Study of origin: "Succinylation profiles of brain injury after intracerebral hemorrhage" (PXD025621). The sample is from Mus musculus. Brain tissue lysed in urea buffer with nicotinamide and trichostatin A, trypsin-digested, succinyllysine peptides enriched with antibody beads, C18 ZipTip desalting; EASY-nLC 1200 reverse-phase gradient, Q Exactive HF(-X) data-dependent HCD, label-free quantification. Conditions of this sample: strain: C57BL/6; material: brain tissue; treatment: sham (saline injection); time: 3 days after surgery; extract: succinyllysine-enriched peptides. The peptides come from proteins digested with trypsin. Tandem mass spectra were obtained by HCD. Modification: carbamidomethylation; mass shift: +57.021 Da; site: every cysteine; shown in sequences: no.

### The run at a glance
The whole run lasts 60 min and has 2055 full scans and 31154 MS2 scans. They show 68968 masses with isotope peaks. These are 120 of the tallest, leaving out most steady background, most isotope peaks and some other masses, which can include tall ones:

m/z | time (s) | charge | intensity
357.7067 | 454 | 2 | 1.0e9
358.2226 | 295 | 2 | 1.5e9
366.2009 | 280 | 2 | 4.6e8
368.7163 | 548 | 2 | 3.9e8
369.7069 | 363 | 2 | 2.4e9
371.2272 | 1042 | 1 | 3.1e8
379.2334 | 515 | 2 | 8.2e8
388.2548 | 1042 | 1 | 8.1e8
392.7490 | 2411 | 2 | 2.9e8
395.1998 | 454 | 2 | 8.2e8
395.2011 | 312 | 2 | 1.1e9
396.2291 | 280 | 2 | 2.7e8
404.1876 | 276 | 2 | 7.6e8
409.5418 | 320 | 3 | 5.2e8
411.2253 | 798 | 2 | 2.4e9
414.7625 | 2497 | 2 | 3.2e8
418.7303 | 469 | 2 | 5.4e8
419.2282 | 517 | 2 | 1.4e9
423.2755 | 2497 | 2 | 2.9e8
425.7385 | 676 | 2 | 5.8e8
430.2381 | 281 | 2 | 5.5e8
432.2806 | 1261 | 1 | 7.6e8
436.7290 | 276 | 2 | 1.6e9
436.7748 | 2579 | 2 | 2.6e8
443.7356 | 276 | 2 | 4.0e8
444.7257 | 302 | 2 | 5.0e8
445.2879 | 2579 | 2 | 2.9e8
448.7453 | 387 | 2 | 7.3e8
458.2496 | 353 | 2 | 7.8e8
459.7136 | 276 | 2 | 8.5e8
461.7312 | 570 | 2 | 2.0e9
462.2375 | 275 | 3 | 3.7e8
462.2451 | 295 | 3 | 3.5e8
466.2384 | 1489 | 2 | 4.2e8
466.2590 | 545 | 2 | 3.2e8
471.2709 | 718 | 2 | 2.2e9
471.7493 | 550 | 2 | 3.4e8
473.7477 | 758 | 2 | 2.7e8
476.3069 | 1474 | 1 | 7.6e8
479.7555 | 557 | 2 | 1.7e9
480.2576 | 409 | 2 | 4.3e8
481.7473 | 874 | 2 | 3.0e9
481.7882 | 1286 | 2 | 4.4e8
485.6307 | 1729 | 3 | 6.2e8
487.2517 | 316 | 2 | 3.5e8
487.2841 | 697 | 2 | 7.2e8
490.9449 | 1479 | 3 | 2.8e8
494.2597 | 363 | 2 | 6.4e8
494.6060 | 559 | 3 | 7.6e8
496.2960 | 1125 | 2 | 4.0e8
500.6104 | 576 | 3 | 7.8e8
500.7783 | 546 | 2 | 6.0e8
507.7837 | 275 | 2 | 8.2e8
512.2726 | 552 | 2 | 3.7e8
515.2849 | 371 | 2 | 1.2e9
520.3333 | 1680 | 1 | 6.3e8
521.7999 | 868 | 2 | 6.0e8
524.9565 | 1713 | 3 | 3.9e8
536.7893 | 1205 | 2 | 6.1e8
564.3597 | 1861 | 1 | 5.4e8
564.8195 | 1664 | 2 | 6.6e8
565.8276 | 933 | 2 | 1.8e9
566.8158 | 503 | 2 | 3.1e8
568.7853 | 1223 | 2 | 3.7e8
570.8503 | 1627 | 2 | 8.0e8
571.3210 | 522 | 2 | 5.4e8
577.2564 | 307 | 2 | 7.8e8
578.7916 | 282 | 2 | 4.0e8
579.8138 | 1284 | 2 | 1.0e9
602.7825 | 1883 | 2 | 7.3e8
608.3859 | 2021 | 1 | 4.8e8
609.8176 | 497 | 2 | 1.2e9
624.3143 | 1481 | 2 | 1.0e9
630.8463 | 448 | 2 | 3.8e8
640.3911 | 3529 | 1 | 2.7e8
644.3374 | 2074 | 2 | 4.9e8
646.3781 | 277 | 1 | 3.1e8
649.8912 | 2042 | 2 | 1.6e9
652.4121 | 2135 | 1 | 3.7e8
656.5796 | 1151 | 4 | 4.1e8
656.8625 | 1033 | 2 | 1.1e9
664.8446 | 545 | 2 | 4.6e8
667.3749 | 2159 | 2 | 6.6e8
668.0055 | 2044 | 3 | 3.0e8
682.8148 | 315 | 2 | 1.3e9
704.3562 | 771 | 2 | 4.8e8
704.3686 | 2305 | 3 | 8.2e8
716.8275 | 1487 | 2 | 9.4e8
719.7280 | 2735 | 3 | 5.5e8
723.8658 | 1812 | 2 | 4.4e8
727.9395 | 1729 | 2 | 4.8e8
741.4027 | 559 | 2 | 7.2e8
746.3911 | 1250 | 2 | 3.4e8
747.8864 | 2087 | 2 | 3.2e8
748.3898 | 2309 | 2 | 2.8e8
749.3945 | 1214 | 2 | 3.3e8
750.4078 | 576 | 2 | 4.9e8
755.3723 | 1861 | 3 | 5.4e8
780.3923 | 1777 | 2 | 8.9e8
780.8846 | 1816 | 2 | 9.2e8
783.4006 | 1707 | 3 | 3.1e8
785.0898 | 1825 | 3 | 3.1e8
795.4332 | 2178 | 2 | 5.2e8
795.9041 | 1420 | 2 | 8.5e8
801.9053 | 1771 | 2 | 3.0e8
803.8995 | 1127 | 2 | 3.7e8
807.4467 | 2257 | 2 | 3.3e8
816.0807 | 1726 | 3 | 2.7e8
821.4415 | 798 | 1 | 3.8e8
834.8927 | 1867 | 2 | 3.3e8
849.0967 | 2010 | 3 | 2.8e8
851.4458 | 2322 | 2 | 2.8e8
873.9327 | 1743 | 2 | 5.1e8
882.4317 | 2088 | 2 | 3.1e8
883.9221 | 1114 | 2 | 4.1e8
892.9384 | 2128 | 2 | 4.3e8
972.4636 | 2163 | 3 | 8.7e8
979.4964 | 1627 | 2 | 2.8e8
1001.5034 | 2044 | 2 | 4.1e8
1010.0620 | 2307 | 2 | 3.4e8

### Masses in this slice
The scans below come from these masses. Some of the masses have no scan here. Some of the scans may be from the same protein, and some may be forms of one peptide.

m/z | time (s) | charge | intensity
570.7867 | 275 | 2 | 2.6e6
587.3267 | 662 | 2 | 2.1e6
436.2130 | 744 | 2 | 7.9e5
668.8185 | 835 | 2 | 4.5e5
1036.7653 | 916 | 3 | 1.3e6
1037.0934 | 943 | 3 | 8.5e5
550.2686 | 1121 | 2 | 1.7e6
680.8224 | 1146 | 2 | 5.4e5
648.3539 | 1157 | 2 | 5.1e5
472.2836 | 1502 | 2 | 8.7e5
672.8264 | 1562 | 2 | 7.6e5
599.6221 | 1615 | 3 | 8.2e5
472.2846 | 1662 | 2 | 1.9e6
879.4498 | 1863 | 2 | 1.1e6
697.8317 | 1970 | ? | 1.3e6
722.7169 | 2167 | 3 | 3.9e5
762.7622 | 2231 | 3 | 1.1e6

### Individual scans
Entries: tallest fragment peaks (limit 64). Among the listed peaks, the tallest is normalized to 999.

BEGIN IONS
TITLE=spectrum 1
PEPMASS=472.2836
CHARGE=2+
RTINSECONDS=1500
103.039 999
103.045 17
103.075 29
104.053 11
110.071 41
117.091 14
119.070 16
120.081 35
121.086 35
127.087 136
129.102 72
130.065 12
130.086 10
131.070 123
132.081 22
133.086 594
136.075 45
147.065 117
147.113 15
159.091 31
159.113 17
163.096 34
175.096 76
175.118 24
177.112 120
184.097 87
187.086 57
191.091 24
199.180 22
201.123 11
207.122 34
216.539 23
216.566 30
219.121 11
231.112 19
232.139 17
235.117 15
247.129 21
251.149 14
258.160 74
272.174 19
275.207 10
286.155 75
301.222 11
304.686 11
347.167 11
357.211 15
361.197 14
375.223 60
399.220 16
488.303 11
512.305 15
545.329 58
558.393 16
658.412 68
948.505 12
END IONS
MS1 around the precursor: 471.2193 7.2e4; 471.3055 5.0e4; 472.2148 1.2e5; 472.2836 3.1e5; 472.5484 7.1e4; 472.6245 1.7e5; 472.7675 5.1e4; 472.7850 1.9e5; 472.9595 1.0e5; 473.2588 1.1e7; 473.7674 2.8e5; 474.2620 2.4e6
Annotation:
- y1+ +K, 147.113
- y2+ +K[+100.0160], 375.223
- y3+ +I, 488.303
- y4+ +G, 545.329
- y5+ +I, 658.412
- b2+ +VW, 286.155
- y1-H2O+, 129.102
- y1-NH3+, 130.086
- y2-H2O+, 357.211
- a2+, 258.160
- Imm-W, 159.091
Plausible peptides: {"VWIGIK[+100.0160]K": "high"}
Source protein: Vesicle-fusing ATPase (Nsf, P46460)

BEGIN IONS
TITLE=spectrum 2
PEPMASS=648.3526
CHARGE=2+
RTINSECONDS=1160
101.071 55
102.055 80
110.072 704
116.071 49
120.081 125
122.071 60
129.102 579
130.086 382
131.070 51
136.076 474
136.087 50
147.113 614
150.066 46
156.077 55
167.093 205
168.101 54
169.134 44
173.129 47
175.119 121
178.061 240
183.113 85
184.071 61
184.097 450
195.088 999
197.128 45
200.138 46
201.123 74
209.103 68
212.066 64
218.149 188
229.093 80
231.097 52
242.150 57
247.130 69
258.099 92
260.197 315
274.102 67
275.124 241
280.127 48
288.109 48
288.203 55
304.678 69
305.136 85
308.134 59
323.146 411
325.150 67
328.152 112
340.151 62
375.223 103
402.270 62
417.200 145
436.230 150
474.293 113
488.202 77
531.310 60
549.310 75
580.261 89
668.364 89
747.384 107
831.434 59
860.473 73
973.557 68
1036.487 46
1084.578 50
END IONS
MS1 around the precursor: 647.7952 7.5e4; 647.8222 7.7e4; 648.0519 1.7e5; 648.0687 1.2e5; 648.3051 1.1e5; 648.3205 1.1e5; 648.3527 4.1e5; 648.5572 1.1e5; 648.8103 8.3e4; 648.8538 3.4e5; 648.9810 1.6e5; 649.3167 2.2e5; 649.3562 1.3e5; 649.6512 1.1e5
Annotation:
- y1+ +K, 147.113
- y2+ +I, 260.197
- y3+ +D, 375.223
- y4+ +V, 474.293
- y7+ +SAD, 747.384
- y8+ +L, 860.473
- y9+ +L, 973.557
- b2+ +GH, 195.088
- b3+ +Q, 323.146
- b4+ +L, 436.230
- b5+ +L, 549.310
- y1-H2O+, 129.102
- y1-NH3+, 130.086
- b3-H2O+, 305.136
- a2+, 167.093
- LS-CO internal, 173.129
- LS-H2O internal, 183.113
- LS internal, 201.123
- QL internal, 242.150
- SAD internal, 274.102
- Imm-Q, 101.071
- Imm-H, 110.072
Plausible peptides: {"GHQLLSADVDIK": "very high"}
Source protein: Vesicle-fusing ATPase (Nsf, P46460)

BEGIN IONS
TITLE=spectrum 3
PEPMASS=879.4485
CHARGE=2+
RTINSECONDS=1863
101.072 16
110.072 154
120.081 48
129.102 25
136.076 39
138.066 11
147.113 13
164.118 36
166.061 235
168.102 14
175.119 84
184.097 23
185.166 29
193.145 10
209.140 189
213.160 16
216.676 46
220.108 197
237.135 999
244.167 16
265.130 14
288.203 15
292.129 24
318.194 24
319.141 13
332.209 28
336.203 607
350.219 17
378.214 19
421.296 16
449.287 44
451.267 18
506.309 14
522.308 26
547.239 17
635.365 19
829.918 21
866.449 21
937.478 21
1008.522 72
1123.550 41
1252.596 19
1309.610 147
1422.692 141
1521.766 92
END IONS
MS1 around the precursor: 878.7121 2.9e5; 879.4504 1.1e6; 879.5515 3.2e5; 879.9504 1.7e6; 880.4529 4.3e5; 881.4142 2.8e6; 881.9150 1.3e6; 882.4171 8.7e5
Annotation: no ion series assigned
Plausible peptides: no reliable match

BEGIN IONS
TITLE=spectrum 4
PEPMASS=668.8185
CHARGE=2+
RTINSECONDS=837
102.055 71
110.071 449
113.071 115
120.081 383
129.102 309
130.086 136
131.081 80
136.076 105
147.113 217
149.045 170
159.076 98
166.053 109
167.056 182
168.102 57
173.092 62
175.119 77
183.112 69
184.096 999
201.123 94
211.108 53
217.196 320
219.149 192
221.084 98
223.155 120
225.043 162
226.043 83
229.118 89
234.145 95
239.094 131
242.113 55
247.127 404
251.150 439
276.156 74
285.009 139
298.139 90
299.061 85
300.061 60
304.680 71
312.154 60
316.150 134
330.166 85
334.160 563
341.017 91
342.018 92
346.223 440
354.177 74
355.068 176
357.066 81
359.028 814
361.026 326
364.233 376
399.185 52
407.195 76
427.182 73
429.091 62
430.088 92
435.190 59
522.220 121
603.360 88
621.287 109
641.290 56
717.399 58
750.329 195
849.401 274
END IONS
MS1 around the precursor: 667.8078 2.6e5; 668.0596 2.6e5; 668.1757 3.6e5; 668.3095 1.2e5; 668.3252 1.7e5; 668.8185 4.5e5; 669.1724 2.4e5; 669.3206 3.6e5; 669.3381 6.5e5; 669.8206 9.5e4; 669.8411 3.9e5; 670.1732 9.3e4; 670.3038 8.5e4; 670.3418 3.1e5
Annotation:
- y1+ +K, 147.113
- y2+ +E, 276.156
- y3+ +M, 407.195
- y4+ +D, 522.220
- y5+ +V, 621.287
- y6+ +E, 750.329
- y7+ +V, 849.401
- b2+ +AS, 159.076
- y1-H2O+, 129.102
- y1-NH3+, 130.086
- b3-H2O+, 242.113
- a2+, 131.081
- Imm-E, 102.055
Plausible peptides: {"ASTK[+100.0160]VEVDMEK": "high"}
Source protein: Vesicle-fusing ATPase (Nsf, P46460)

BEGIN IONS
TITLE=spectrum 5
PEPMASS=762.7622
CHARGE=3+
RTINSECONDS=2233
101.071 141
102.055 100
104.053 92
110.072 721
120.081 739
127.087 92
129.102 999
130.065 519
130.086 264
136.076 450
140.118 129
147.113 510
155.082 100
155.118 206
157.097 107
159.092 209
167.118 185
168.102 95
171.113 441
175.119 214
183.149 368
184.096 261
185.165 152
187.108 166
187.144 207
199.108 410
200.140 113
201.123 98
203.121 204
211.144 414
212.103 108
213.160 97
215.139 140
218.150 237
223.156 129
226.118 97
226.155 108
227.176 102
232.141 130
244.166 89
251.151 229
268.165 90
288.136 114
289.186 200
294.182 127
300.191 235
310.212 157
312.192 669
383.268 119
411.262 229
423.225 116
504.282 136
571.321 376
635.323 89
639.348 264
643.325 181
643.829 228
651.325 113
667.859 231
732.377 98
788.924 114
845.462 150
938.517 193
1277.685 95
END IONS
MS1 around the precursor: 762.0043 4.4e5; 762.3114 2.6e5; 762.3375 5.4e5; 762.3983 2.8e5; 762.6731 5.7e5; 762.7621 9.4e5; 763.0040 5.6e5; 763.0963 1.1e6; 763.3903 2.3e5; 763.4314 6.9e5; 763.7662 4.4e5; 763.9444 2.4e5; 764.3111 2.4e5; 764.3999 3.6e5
Annotation:
- y1+ +K, 147.113
- y2+ +A, 218.150
- y3+ +A, 289.186
- y12+, 1277.685
- y12++, 639.348
- y13++ +G, 667.859
- y14++ +E, 732.377
- y15++ +L, 788.924
- y16++ +L, 845.462
- y18++ +SV, 938.517
- b2+ +TP, 199.108
- b3+ +L, 312.192
- b4+ +V, 411.262
- y1-H2O+, 129.102
- y1-NH3+, 130.086
- y2-H2O+, 200.140
- y2-NH3+, 201.123
- b3-H2O+, 294.182
- a2+, 171.113
- a4+, 383.268
- LVS internal, 300.191
- PLV internal, 310.212
- Imm-E, 102.055
- Imm-H, 110.072
Plausible peptides: {"TPLVSVLLEGPPHSGK[+100.0160]TALAAK": "very high"}
Source protein: Vesicle-fusing ATPase (Nsf, P46460)

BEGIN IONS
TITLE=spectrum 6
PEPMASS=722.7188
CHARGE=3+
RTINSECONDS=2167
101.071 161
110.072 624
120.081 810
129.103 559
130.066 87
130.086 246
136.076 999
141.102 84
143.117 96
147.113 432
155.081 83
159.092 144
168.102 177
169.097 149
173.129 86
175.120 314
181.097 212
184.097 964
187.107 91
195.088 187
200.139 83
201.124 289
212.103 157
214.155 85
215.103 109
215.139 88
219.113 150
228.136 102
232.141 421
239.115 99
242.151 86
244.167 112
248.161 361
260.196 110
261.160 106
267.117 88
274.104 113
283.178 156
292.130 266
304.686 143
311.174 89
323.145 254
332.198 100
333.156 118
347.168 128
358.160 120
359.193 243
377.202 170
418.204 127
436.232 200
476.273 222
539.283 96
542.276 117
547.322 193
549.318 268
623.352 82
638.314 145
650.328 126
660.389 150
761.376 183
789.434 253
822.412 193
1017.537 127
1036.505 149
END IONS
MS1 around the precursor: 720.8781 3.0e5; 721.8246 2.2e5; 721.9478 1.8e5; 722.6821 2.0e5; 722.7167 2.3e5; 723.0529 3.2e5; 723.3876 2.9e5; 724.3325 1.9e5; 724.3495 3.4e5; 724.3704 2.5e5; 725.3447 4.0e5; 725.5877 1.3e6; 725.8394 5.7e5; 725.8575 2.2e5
Against scan 2, the neutral mass is about 870.44 Da heavier. Shared peaks include scan 2's b2+, b3+, b4+, b5+ and y1+.
Annotation:
- y1+ +K, 147.113
- y2+ +T, 248.161
- y3+ +E, 377.202
- y4+ +V, 476.273
- y6+ +LA, 660.389
- y7+ +E, 789.434
- y8+ +K[+100.0160], 1017.537
- b2+ +GH, 195.088
- b3+ +Q, 323.145
- b4+ +L, 436.232
- b5+ +L, 549.318
- b8+ +SAD, 822.412
- b10+ +VD, 1036.505
- y1-H2O+, 129.103
- y1-NH3+, 130.086
- y3-H2O+, 359.193
- SAD internal, 274.104
- Imm-Q, 101.071
- Imm-H, 110.072
Plausible peptides: {"GHQLLSADVDIK[+100.0160]ELAVETK": "high"}
Source protein: Vesicle-fusing ATPase (Nsf, P46460)

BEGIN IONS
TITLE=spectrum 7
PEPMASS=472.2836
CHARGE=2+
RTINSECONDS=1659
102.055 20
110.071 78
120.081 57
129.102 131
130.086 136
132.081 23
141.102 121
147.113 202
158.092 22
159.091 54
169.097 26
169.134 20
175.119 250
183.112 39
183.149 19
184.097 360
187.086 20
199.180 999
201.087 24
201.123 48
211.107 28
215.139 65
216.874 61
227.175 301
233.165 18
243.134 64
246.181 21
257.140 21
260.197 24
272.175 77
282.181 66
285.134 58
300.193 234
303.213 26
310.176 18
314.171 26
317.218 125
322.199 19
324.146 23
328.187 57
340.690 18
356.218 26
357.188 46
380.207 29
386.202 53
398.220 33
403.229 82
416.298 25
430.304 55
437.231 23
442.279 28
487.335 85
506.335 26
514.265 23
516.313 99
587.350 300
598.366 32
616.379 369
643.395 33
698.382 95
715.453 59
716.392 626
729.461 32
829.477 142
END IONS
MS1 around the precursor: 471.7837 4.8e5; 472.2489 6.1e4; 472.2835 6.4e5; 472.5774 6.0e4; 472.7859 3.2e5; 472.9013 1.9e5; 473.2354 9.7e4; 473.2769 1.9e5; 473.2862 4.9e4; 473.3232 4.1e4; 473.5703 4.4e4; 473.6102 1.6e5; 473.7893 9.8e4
Annotation:
- y1+ +K, 147.113
- y2+ +I, 260.197
- y3+ +G, 317.218
- y4+ +I, 430.304
- y5+ +W, 616.379
- y6+ +V, 715.453
- b2+ +K[+100.0160]V, 328.187
- b3+ +W, 514.265
- y1-H2O+, 129.102
- y1-NH3+, 130.086
- b2-H2O+, 310.176
- a1+, 201.123
- a2+, 300.193
- Imm-W, 159.091
Plausible peptides: {"K[+100.0160]VWIGIK": "very high"}
Source protein: Vesicle-fusing ATPase (Nsf, P46460)

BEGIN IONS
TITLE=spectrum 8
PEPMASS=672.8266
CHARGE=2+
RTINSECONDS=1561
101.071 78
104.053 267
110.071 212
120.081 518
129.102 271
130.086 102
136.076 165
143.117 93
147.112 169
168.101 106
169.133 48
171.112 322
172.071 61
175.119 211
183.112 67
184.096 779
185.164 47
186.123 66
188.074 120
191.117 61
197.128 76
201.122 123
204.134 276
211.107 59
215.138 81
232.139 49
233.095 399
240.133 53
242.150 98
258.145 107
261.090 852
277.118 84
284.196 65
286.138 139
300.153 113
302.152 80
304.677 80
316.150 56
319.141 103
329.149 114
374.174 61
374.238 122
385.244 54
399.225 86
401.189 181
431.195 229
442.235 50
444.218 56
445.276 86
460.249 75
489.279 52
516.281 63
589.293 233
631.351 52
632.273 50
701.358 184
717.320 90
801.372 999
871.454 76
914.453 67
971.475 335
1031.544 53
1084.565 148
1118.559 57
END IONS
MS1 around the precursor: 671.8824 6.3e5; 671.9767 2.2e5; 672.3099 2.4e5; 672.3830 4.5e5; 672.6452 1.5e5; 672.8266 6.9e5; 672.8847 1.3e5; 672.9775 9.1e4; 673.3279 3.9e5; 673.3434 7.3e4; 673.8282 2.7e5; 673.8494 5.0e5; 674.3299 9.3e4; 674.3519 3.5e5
Annotation:
- y1+ +R, 175.119
- y2+ +G, 232.139
- y3+ +K[+100.0160], 460.249
- y4+ +E, 589.293
- y6+ +PD, 801.372
- y6++, 401.189
- y7+ +L, 914.453
- y8+ +G, 971.475
- y9+ +I, 1084.565
- b2+ +ME, 261.090
- b3+ +I, 374.174
- b4+ +G, 431.195
- a2+, 233.095
- IG-CO internal, 143.117
- IG internal, 171.112
- K[+100.0160]G-CO internal, 258.145
- IGL internal, 284.196
- K[+100.0160]G internal, 286.138
- EIG internal, 300.153
- Imm-M, 104.053
Plausible peptides: {"MEIGLPDEK[+100.0160]GR": "very high"}
Source protein: Vesicle-fusing ATPase (Nsf, P46460)

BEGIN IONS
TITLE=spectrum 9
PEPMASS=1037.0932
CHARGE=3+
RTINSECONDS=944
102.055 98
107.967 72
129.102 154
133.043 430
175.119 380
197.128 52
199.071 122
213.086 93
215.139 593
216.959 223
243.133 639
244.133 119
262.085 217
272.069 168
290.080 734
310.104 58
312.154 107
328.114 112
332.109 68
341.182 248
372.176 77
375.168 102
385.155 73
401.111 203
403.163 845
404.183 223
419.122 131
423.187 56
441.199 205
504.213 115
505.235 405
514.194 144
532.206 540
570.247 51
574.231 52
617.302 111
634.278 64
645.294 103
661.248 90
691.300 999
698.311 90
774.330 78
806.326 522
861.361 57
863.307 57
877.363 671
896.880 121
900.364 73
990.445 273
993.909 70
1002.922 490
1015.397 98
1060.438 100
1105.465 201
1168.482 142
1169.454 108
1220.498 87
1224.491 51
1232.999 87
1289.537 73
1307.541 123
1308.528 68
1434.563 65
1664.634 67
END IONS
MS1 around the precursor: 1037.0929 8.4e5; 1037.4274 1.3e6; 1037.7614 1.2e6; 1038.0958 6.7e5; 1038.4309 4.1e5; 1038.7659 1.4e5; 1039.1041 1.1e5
Annotation:
- y1+ +R, 175.119
- y4+ +GGD, 404.183
- y5+ +T, 505.235
- y6+ +E, 634.278
- y7+ +G, 691.300
- y8+ +N[+0.9840], 806.326
- y9+ +A, 877.363
- y10+ +L, 990.445
- y11+ +D, 1105.465
- y12+ +D, 1220.498
- y13+ +S, 1307.541
- y18++, 896.880
- y21++ +DPD, 1060.438
- y23++ +SE, 1168.482
- y24++ +E, 1232.999
- y25++ +L, 1289.537
- b2+ +LE, 243.133
- b3+ +C, 403.163
- b4+ +E, 532.206
- b5+ +L, 645.294
- b6+ +E, 774.330
- b7+ +S, 861.361
- y24-NH3++, 1224.491
- b3-H2O+, 385.155
- b4-H2O+, 514.194
- b18-H2O++, 993.909
- a2+, 215.139
- a3+, 375.168
- a4+, 504.213
- DP internal, 213.086
- EC-CO internal, 262.085
- EC-H2O internal, 272.069
- EC internal, 290.080
- DPD internal, 328.114
- SED internal, 332.109
- PDK internal, 341.182
- ELE internal, 372.176
- ECE-H2O internal, 401.111
- ECE internal, 419.122
- Imm-E, 102.055
- Imm-C(cam), 133.043
Plausible peptides: {"LECELESEDPDKGGNESDDLAN[+0.9840]GETGGDR": "very high"}
Source protein: Transport and Golgi organization protein 1 homolog (Mia3, Q8BI84)

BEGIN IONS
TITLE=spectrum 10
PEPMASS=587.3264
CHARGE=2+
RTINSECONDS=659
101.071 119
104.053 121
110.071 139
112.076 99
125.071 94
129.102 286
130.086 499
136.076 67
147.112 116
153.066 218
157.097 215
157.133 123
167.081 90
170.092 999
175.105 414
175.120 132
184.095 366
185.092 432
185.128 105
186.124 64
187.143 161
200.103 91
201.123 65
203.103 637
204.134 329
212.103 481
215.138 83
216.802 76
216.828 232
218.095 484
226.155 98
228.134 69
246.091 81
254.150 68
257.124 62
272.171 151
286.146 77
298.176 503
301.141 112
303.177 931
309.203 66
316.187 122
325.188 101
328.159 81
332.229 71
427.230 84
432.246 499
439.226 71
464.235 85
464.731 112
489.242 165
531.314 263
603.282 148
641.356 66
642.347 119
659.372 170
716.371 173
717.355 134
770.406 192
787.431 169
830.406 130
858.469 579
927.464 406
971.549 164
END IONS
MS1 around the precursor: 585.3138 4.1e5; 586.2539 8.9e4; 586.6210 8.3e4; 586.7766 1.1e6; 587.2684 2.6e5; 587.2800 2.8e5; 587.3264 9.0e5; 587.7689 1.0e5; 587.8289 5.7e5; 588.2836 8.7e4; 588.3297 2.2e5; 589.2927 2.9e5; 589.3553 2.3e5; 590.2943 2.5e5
Annotation:
- y1+ +K, 147.112
- y2+ +G, 204.134
- y3+ +K[+100.0160], 432.246
- y4+ +V, 531.314
- y5+ +Q, 659.372
- y6+ +Q, 787.431
- y7+ +A, 858.469
- y8+ +I, 971.549
- b2+ +TT, 203.103
- b3+ +I, 316.187
- y1-H2O+, 129.102
- y1-NH3+, 130.086
- y2-H2O+, 186.124
- y5-NH3+, 642.347
- y6-NH3+, 770.406
- b2-H2O+, 185.092
- b3-H2O+, 298.176
- a2+, 175.105
- AQQV internal, 427.230
- Imm-Q, 101.071
Plausible peptides: {"TTIAQQVK[+100.0160]GK": "very high"}
Source protein: Vesicle-fusing ATPase (Nsf, P46460)

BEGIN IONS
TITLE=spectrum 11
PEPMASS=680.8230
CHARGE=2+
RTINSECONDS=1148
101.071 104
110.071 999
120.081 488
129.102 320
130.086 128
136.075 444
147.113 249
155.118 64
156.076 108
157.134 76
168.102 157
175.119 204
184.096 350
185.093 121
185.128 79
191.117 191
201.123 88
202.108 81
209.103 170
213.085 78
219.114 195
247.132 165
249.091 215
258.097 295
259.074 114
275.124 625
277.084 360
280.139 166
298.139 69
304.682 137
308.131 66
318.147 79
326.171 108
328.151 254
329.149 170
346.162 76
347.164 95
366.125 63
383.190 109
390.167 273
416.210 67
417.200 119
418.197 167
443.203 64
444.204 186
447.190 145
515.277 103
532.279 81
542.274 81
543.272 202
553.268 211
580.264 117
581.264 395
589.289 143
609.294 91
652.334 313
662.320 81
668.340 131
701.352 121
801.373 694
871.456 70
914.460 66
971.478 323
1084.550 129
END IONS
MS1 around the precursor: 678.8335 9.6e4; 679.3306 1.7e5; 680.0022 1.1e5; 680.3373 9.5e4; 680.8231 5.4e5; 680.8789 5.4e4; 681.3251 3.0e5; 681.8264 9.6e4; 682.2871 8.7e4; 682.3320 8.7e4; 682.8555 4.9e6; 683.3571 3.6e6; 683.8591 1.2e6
Compared with scan 8, this peptide measures about 15.99 Da heavier. Recurring here: that scan's y1+, y4+, y6+, y7+, y8+ and y9+. Shifted by that mass: scan 8's b2+ to 277.084, b3+ to 390.167, b4+ to 447.190.
Annotation:
- y1+ +R, 175.119
- y4+ +EK[+100.0160]G, 589.289
- y6+ +PD, 801.373
- y7+ +L, 914.460
- y8+ +G, 971.478
- y9+ +I, 1084.550
- b2+ +M[+15.9949]E, 277.084
- b3+ +I, 390.167
- b4+ +G, 447.190
- b2-CH4SO+, 213.085
- b2-H2O+, 259.074
- b3-CH4SO+, 326.171
- b4-CH4SO+, 383.190
- a2+, 249.091
Plausible peptides: {"M[+15.9949]EIGLPDEK[+100.0160]GR": "very high"}
Source protein: Vesicle-fusing ATPase (Nsf, P46460)

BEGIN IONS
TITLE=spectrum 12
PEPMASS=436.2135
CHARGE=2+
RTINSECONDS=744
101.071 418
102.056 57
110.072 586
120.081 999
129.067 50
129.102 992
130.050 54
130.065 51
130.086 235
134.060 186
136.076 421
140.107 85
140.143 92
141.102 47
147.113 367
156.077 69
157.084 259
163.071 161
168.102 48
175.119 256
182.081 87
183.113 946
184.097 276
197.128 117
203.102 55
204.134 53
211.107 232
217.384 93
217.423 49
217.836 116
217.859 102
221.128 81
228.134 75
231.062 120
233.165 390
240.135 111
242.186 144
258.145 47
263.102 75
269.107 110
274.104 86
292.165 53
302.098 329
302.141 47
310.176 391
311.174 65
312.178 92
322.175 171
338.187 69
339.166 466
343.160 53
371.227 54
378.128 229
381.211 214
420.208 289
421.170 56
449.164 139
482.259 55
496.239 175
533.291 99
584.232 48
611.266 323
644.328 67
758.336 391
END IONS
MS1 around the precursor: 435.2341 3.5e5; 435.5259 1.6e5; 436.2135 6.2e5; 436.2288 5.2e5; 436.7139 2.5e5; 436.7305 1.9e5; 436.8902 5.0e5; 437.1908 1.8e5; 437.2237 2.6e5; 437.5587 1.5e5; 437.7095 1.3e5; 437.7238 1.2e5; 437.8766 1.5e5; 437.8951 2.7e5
Annotation:
- y1+ +K, 147.113
- y2+ +Y, 310.176
- y3+ +A, 381.211
- y4+ +D, 496.239
- y5+ +D, 611.266
- y6+ +F, 758.336
- y1-H2O+, 129.102
- y1-NH3+, 130.086
- y2-H2O+, 292.165
- a2+, 233.165
- DDA internal, 302.098
- FDD internal, 378.128
- FDDA internal, 449.164
- Imm-F, 120.081
- Imm-Y, 136.076
Plausible peptides: {"IFDDAYK": "very high"}
Source protein: Vesicle-fusing ATPase (Nsf, P46460)

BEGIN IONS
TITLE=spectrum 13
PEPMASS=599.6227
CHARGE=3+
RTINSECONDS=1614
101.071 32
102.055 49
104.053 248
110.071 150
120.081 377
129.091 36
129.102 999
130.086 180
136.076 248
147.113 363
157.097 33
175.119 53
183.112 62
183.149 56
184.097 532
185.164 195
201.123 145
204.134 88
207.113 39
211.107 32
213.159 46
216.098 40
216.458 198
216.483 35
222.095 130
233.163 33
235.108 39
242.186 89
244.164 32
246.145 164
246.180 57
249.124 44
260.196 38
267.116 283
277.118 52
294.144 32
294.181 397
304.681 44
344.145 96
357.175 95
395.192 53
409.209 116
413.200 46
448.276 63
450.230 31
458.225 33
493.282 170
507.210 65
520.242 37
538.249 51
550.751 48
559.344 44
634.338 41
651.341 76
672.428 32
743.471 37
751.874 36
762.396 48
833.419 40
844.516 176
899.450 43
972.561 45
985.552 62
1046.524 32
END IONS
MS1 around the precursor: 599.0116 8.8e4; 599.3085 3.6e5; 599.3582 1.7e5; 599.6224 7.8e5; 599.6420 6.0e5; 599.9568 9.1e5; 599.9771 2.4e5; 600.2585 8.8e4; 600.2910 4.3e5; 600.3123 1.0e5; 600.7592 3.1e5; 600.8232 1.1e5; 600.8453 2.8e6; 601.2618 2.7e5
Annotation:
- y1+ +K, 147.113
- y2+ +L, 260.196
- y4+ +TS, 448.276
- y6+ +AD, 634.338
- y7+ +Q, 762.396
- y8+ +H, 899.450
- y8++, 450.230
- y9+ +F, 1046.524
- y12++ +DK[+100.0160]I, 751.874
- y1-H2O+, 129.102
- y1-NH3+, 130.086
- y2-H2O+, 242.186
- a2+, 267.116
- YDK[+100.0160] internal, 507.210
- Imm-Q, 101.071
- Imm-M, 104.053
- Imm-H, 110.071
- Imm-F, 120.081
- Imm-Y, 136.076
Plausible peptides: {"MYDK[+100.0160]IFHQADTSLK": "very high"}
Source protein: Long-chain-fatty-acid--CoA ligase 6 (Acsl6, Q91WC3)

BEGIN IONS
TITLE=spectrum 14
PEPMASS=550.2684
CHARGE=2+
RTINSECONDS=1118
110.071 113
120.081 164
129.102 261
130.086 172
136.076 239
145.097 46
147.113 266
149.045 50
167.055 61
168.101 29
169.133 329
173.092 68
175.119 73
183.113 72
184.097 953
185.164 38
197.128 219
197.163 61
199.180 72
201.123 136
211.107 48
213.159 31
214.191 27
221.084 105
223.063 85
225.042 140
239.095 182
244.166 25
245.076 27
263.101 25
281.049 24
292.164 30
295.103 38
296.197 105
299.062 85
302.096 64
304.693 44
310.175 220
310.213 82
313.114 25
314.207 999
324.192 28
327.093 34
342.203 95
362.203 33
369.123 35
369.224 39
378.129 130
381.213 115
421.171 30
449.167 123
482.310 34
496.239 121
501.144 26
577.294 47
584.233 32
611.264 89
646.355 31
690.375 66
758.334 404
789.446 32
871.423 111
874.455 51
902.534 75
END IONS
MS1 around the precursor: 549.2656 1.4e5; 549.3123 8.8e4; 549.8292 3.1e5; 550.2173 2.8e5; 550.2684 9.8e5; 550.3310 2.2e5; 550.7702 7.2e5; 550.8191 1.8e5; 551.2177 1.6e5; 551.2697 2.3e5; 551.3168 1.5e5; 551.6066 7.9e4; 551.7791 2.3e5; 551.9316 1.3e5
Relative to scan 12, this peptide measures about 228.11 Da heavier. Shared peaks include scan 12's y1+, y2+, y3+, y4+, y5+ and y6+.
Annotation:
- y1+ +K, 147.113
- y2+ +Y, 310.175
- y3+ +A, 381.213
- y4+ +D, 496.239
- y5+ +D, 611.264
- y6+ +F, 758.334
- y7+ +I, 871.423
- b2+ +K[+100.0160]I, 342.203
- y1-H2O+, 129.102
- y1-NH3+, 130.086
- y2-H2O+, 292.164
- b2-H2O+, 324.192
- a1+, 201.123
- a2+, 314.207
- FD internal, 263.101
- DDA internal, 302.096
- FDD internal, 378.129
- FDDA internal, 449.167
- Imm-F, 120.081
- Imm-Y, 136.076
Plausible peptides: {"K[+100.0160]IFDDAYK": "very high"}
Source protein: Vesicle-fusing ATPase (Nsf, P46460)

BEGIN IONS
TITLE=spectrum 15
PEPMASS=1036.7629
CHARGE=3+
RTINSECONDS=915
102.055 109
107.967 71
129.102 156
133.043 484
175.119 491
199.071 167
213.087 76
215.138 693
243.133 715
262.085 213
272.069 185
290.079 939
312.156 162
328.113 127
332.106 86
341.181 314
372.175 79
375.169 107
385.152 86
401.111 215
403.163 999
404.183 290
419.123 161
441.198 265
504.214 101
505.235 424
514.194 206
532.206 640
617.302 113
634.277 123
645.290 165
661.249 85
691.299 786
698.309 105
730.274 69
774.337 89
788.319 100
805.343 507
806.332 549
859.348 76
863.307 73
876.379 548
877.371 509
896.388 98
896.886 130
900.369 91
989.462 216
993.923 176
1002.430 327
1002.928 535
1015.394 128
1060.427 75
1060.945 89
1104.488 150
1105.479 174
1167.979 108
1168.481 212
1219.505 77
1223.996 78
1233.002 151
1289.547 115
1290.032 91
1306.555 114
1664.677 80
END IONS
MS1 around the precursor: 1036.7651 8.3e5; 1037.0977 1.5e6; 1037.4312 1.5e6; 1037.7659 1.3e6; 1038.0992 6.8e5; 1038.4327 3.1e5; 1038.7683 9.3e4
Compared with scan 9, this peptide measures about 0.99 Da lighter. The peaks in common include scan 9's b4+, b5+, b6+, y1+, y4+, y5+, y6+ and y7+. Shifted by that mass: scan 9's y8+ to 805.343, y9+ to 876.379, y10+ to 989.462, y11+ to 1104.488, y12+ to 1219.505.
Annotation:
- y1+ +R, 175.119
- y4+ +GGD, 404.183
- y5+ +T, 505.235
- y6+ +E, 634.277
- y7+ +G, 691.299
- y8+ +N, 805.343
- y9+ +A, 876.379
- y10+ +L, 989.462
- y11+ +D, 1104.488
- y12+ +D, 1219.505
- y13+ +S, 1306.555
- y18++, 896.388
- y20++ +PD, 1002.430
- y23++ +SED, 1167.979
- b2+ +LE, 243.133
- b3+ +C, 403.163
- b4+ +E, 532.206
- b5+ +L, 645.290
- b6+ +E, 774.337
- y8-NH3+, 788.319
- y9-NH3+, 859.348
- y20-NH3++, 993.923
- y24-NH3++, 1223.996
- b3-H2O+, 385.152
- b4-H2O+, 514.194
- a2+, 215.138
- a3+, 375.169
- a4+, 504.214
- DP internal, 213.087
- EC-CO internal, 262.085
- EC-H2O internal, 272.069
- EC internal, 290.079
- DPD internal, 328.113
- SED internal, 332.106
- PDK internal, 341.181
- ELE internal, 372.175
- ECE-H2O internal, 401.111
- ECE internal, 419.123
- Imm-E, 102.055
- Imm-C(cam), 133.043
- y18++ M+1, 896.886
- y20++ M+1, 1002.928
- y23++ M+1, 1168.481
Plausible peptides: {"LECELESEDPDKGGNESDDLANGETGGDR": "very high"}
Source protein: Transport and Golgi organization protein 1 homolog (Mia3, Q8BI84)

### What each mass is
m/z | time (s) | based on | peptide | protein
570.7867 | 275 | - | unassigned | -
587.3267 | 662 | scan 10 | TTIAQQVK[+100.0160]GK | Nsf
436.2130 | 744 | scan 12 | IFDDAYK | Nsf
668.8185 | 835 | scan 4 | ASTK[+100.0160]VEVDMEK | Nsf
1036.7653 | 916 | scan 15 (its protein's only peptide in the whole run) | LECELESEDPDKGGNESDDLANGETGGDR | Mia3 (rests on one peptide)
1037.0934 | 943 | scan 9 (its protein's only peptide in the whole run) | LECELESEDPDKGGNESDDLAN[+0.9840]GETGGDR | Mia3 (rests on one peptide)
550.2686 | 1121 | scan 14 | K[+100.0160]IFDDAYK | Nsf
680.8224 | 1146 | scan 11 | M[+15.9949]EIGLPDEK[+100.0160]GR | Nsf
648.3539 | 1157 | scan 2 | GHQLLSADVDIK | Nsf
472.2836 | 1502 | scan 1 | VWIGIK[+100.0160]K | Nsf
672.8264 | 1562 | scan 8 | MEIGLPDEK[+100.0160]GR | Nsf
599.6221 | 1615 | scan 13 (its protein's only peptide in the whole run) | MYDK[+100.0160]IFHQADTSLK | Acsl6 (rests on one peptide)
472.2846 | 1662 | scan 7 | K[+100.0160]VWIGIK | Nsf
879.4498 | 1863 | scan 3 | unassigned | -
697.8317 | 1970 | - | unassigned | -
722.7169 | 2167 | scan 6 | GHQLLSADVDIK[+100.0160]ELAVETK | Nsf
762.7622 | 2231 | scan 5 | TPLVSVLLEGPPHSGK[+100.0160]TALAAK | Nsf

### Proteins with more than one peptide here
- Scans 1, 2, 4, 5, 6, 7, 8, 10, 11, 12 and 14: 10 peptides of Vesicle-fusing ATPase (Nsf, P46460). These scans cover residues 393-403, 416-434, 459-469, 534-555, 587-594 and 692-709 of its 744 residues.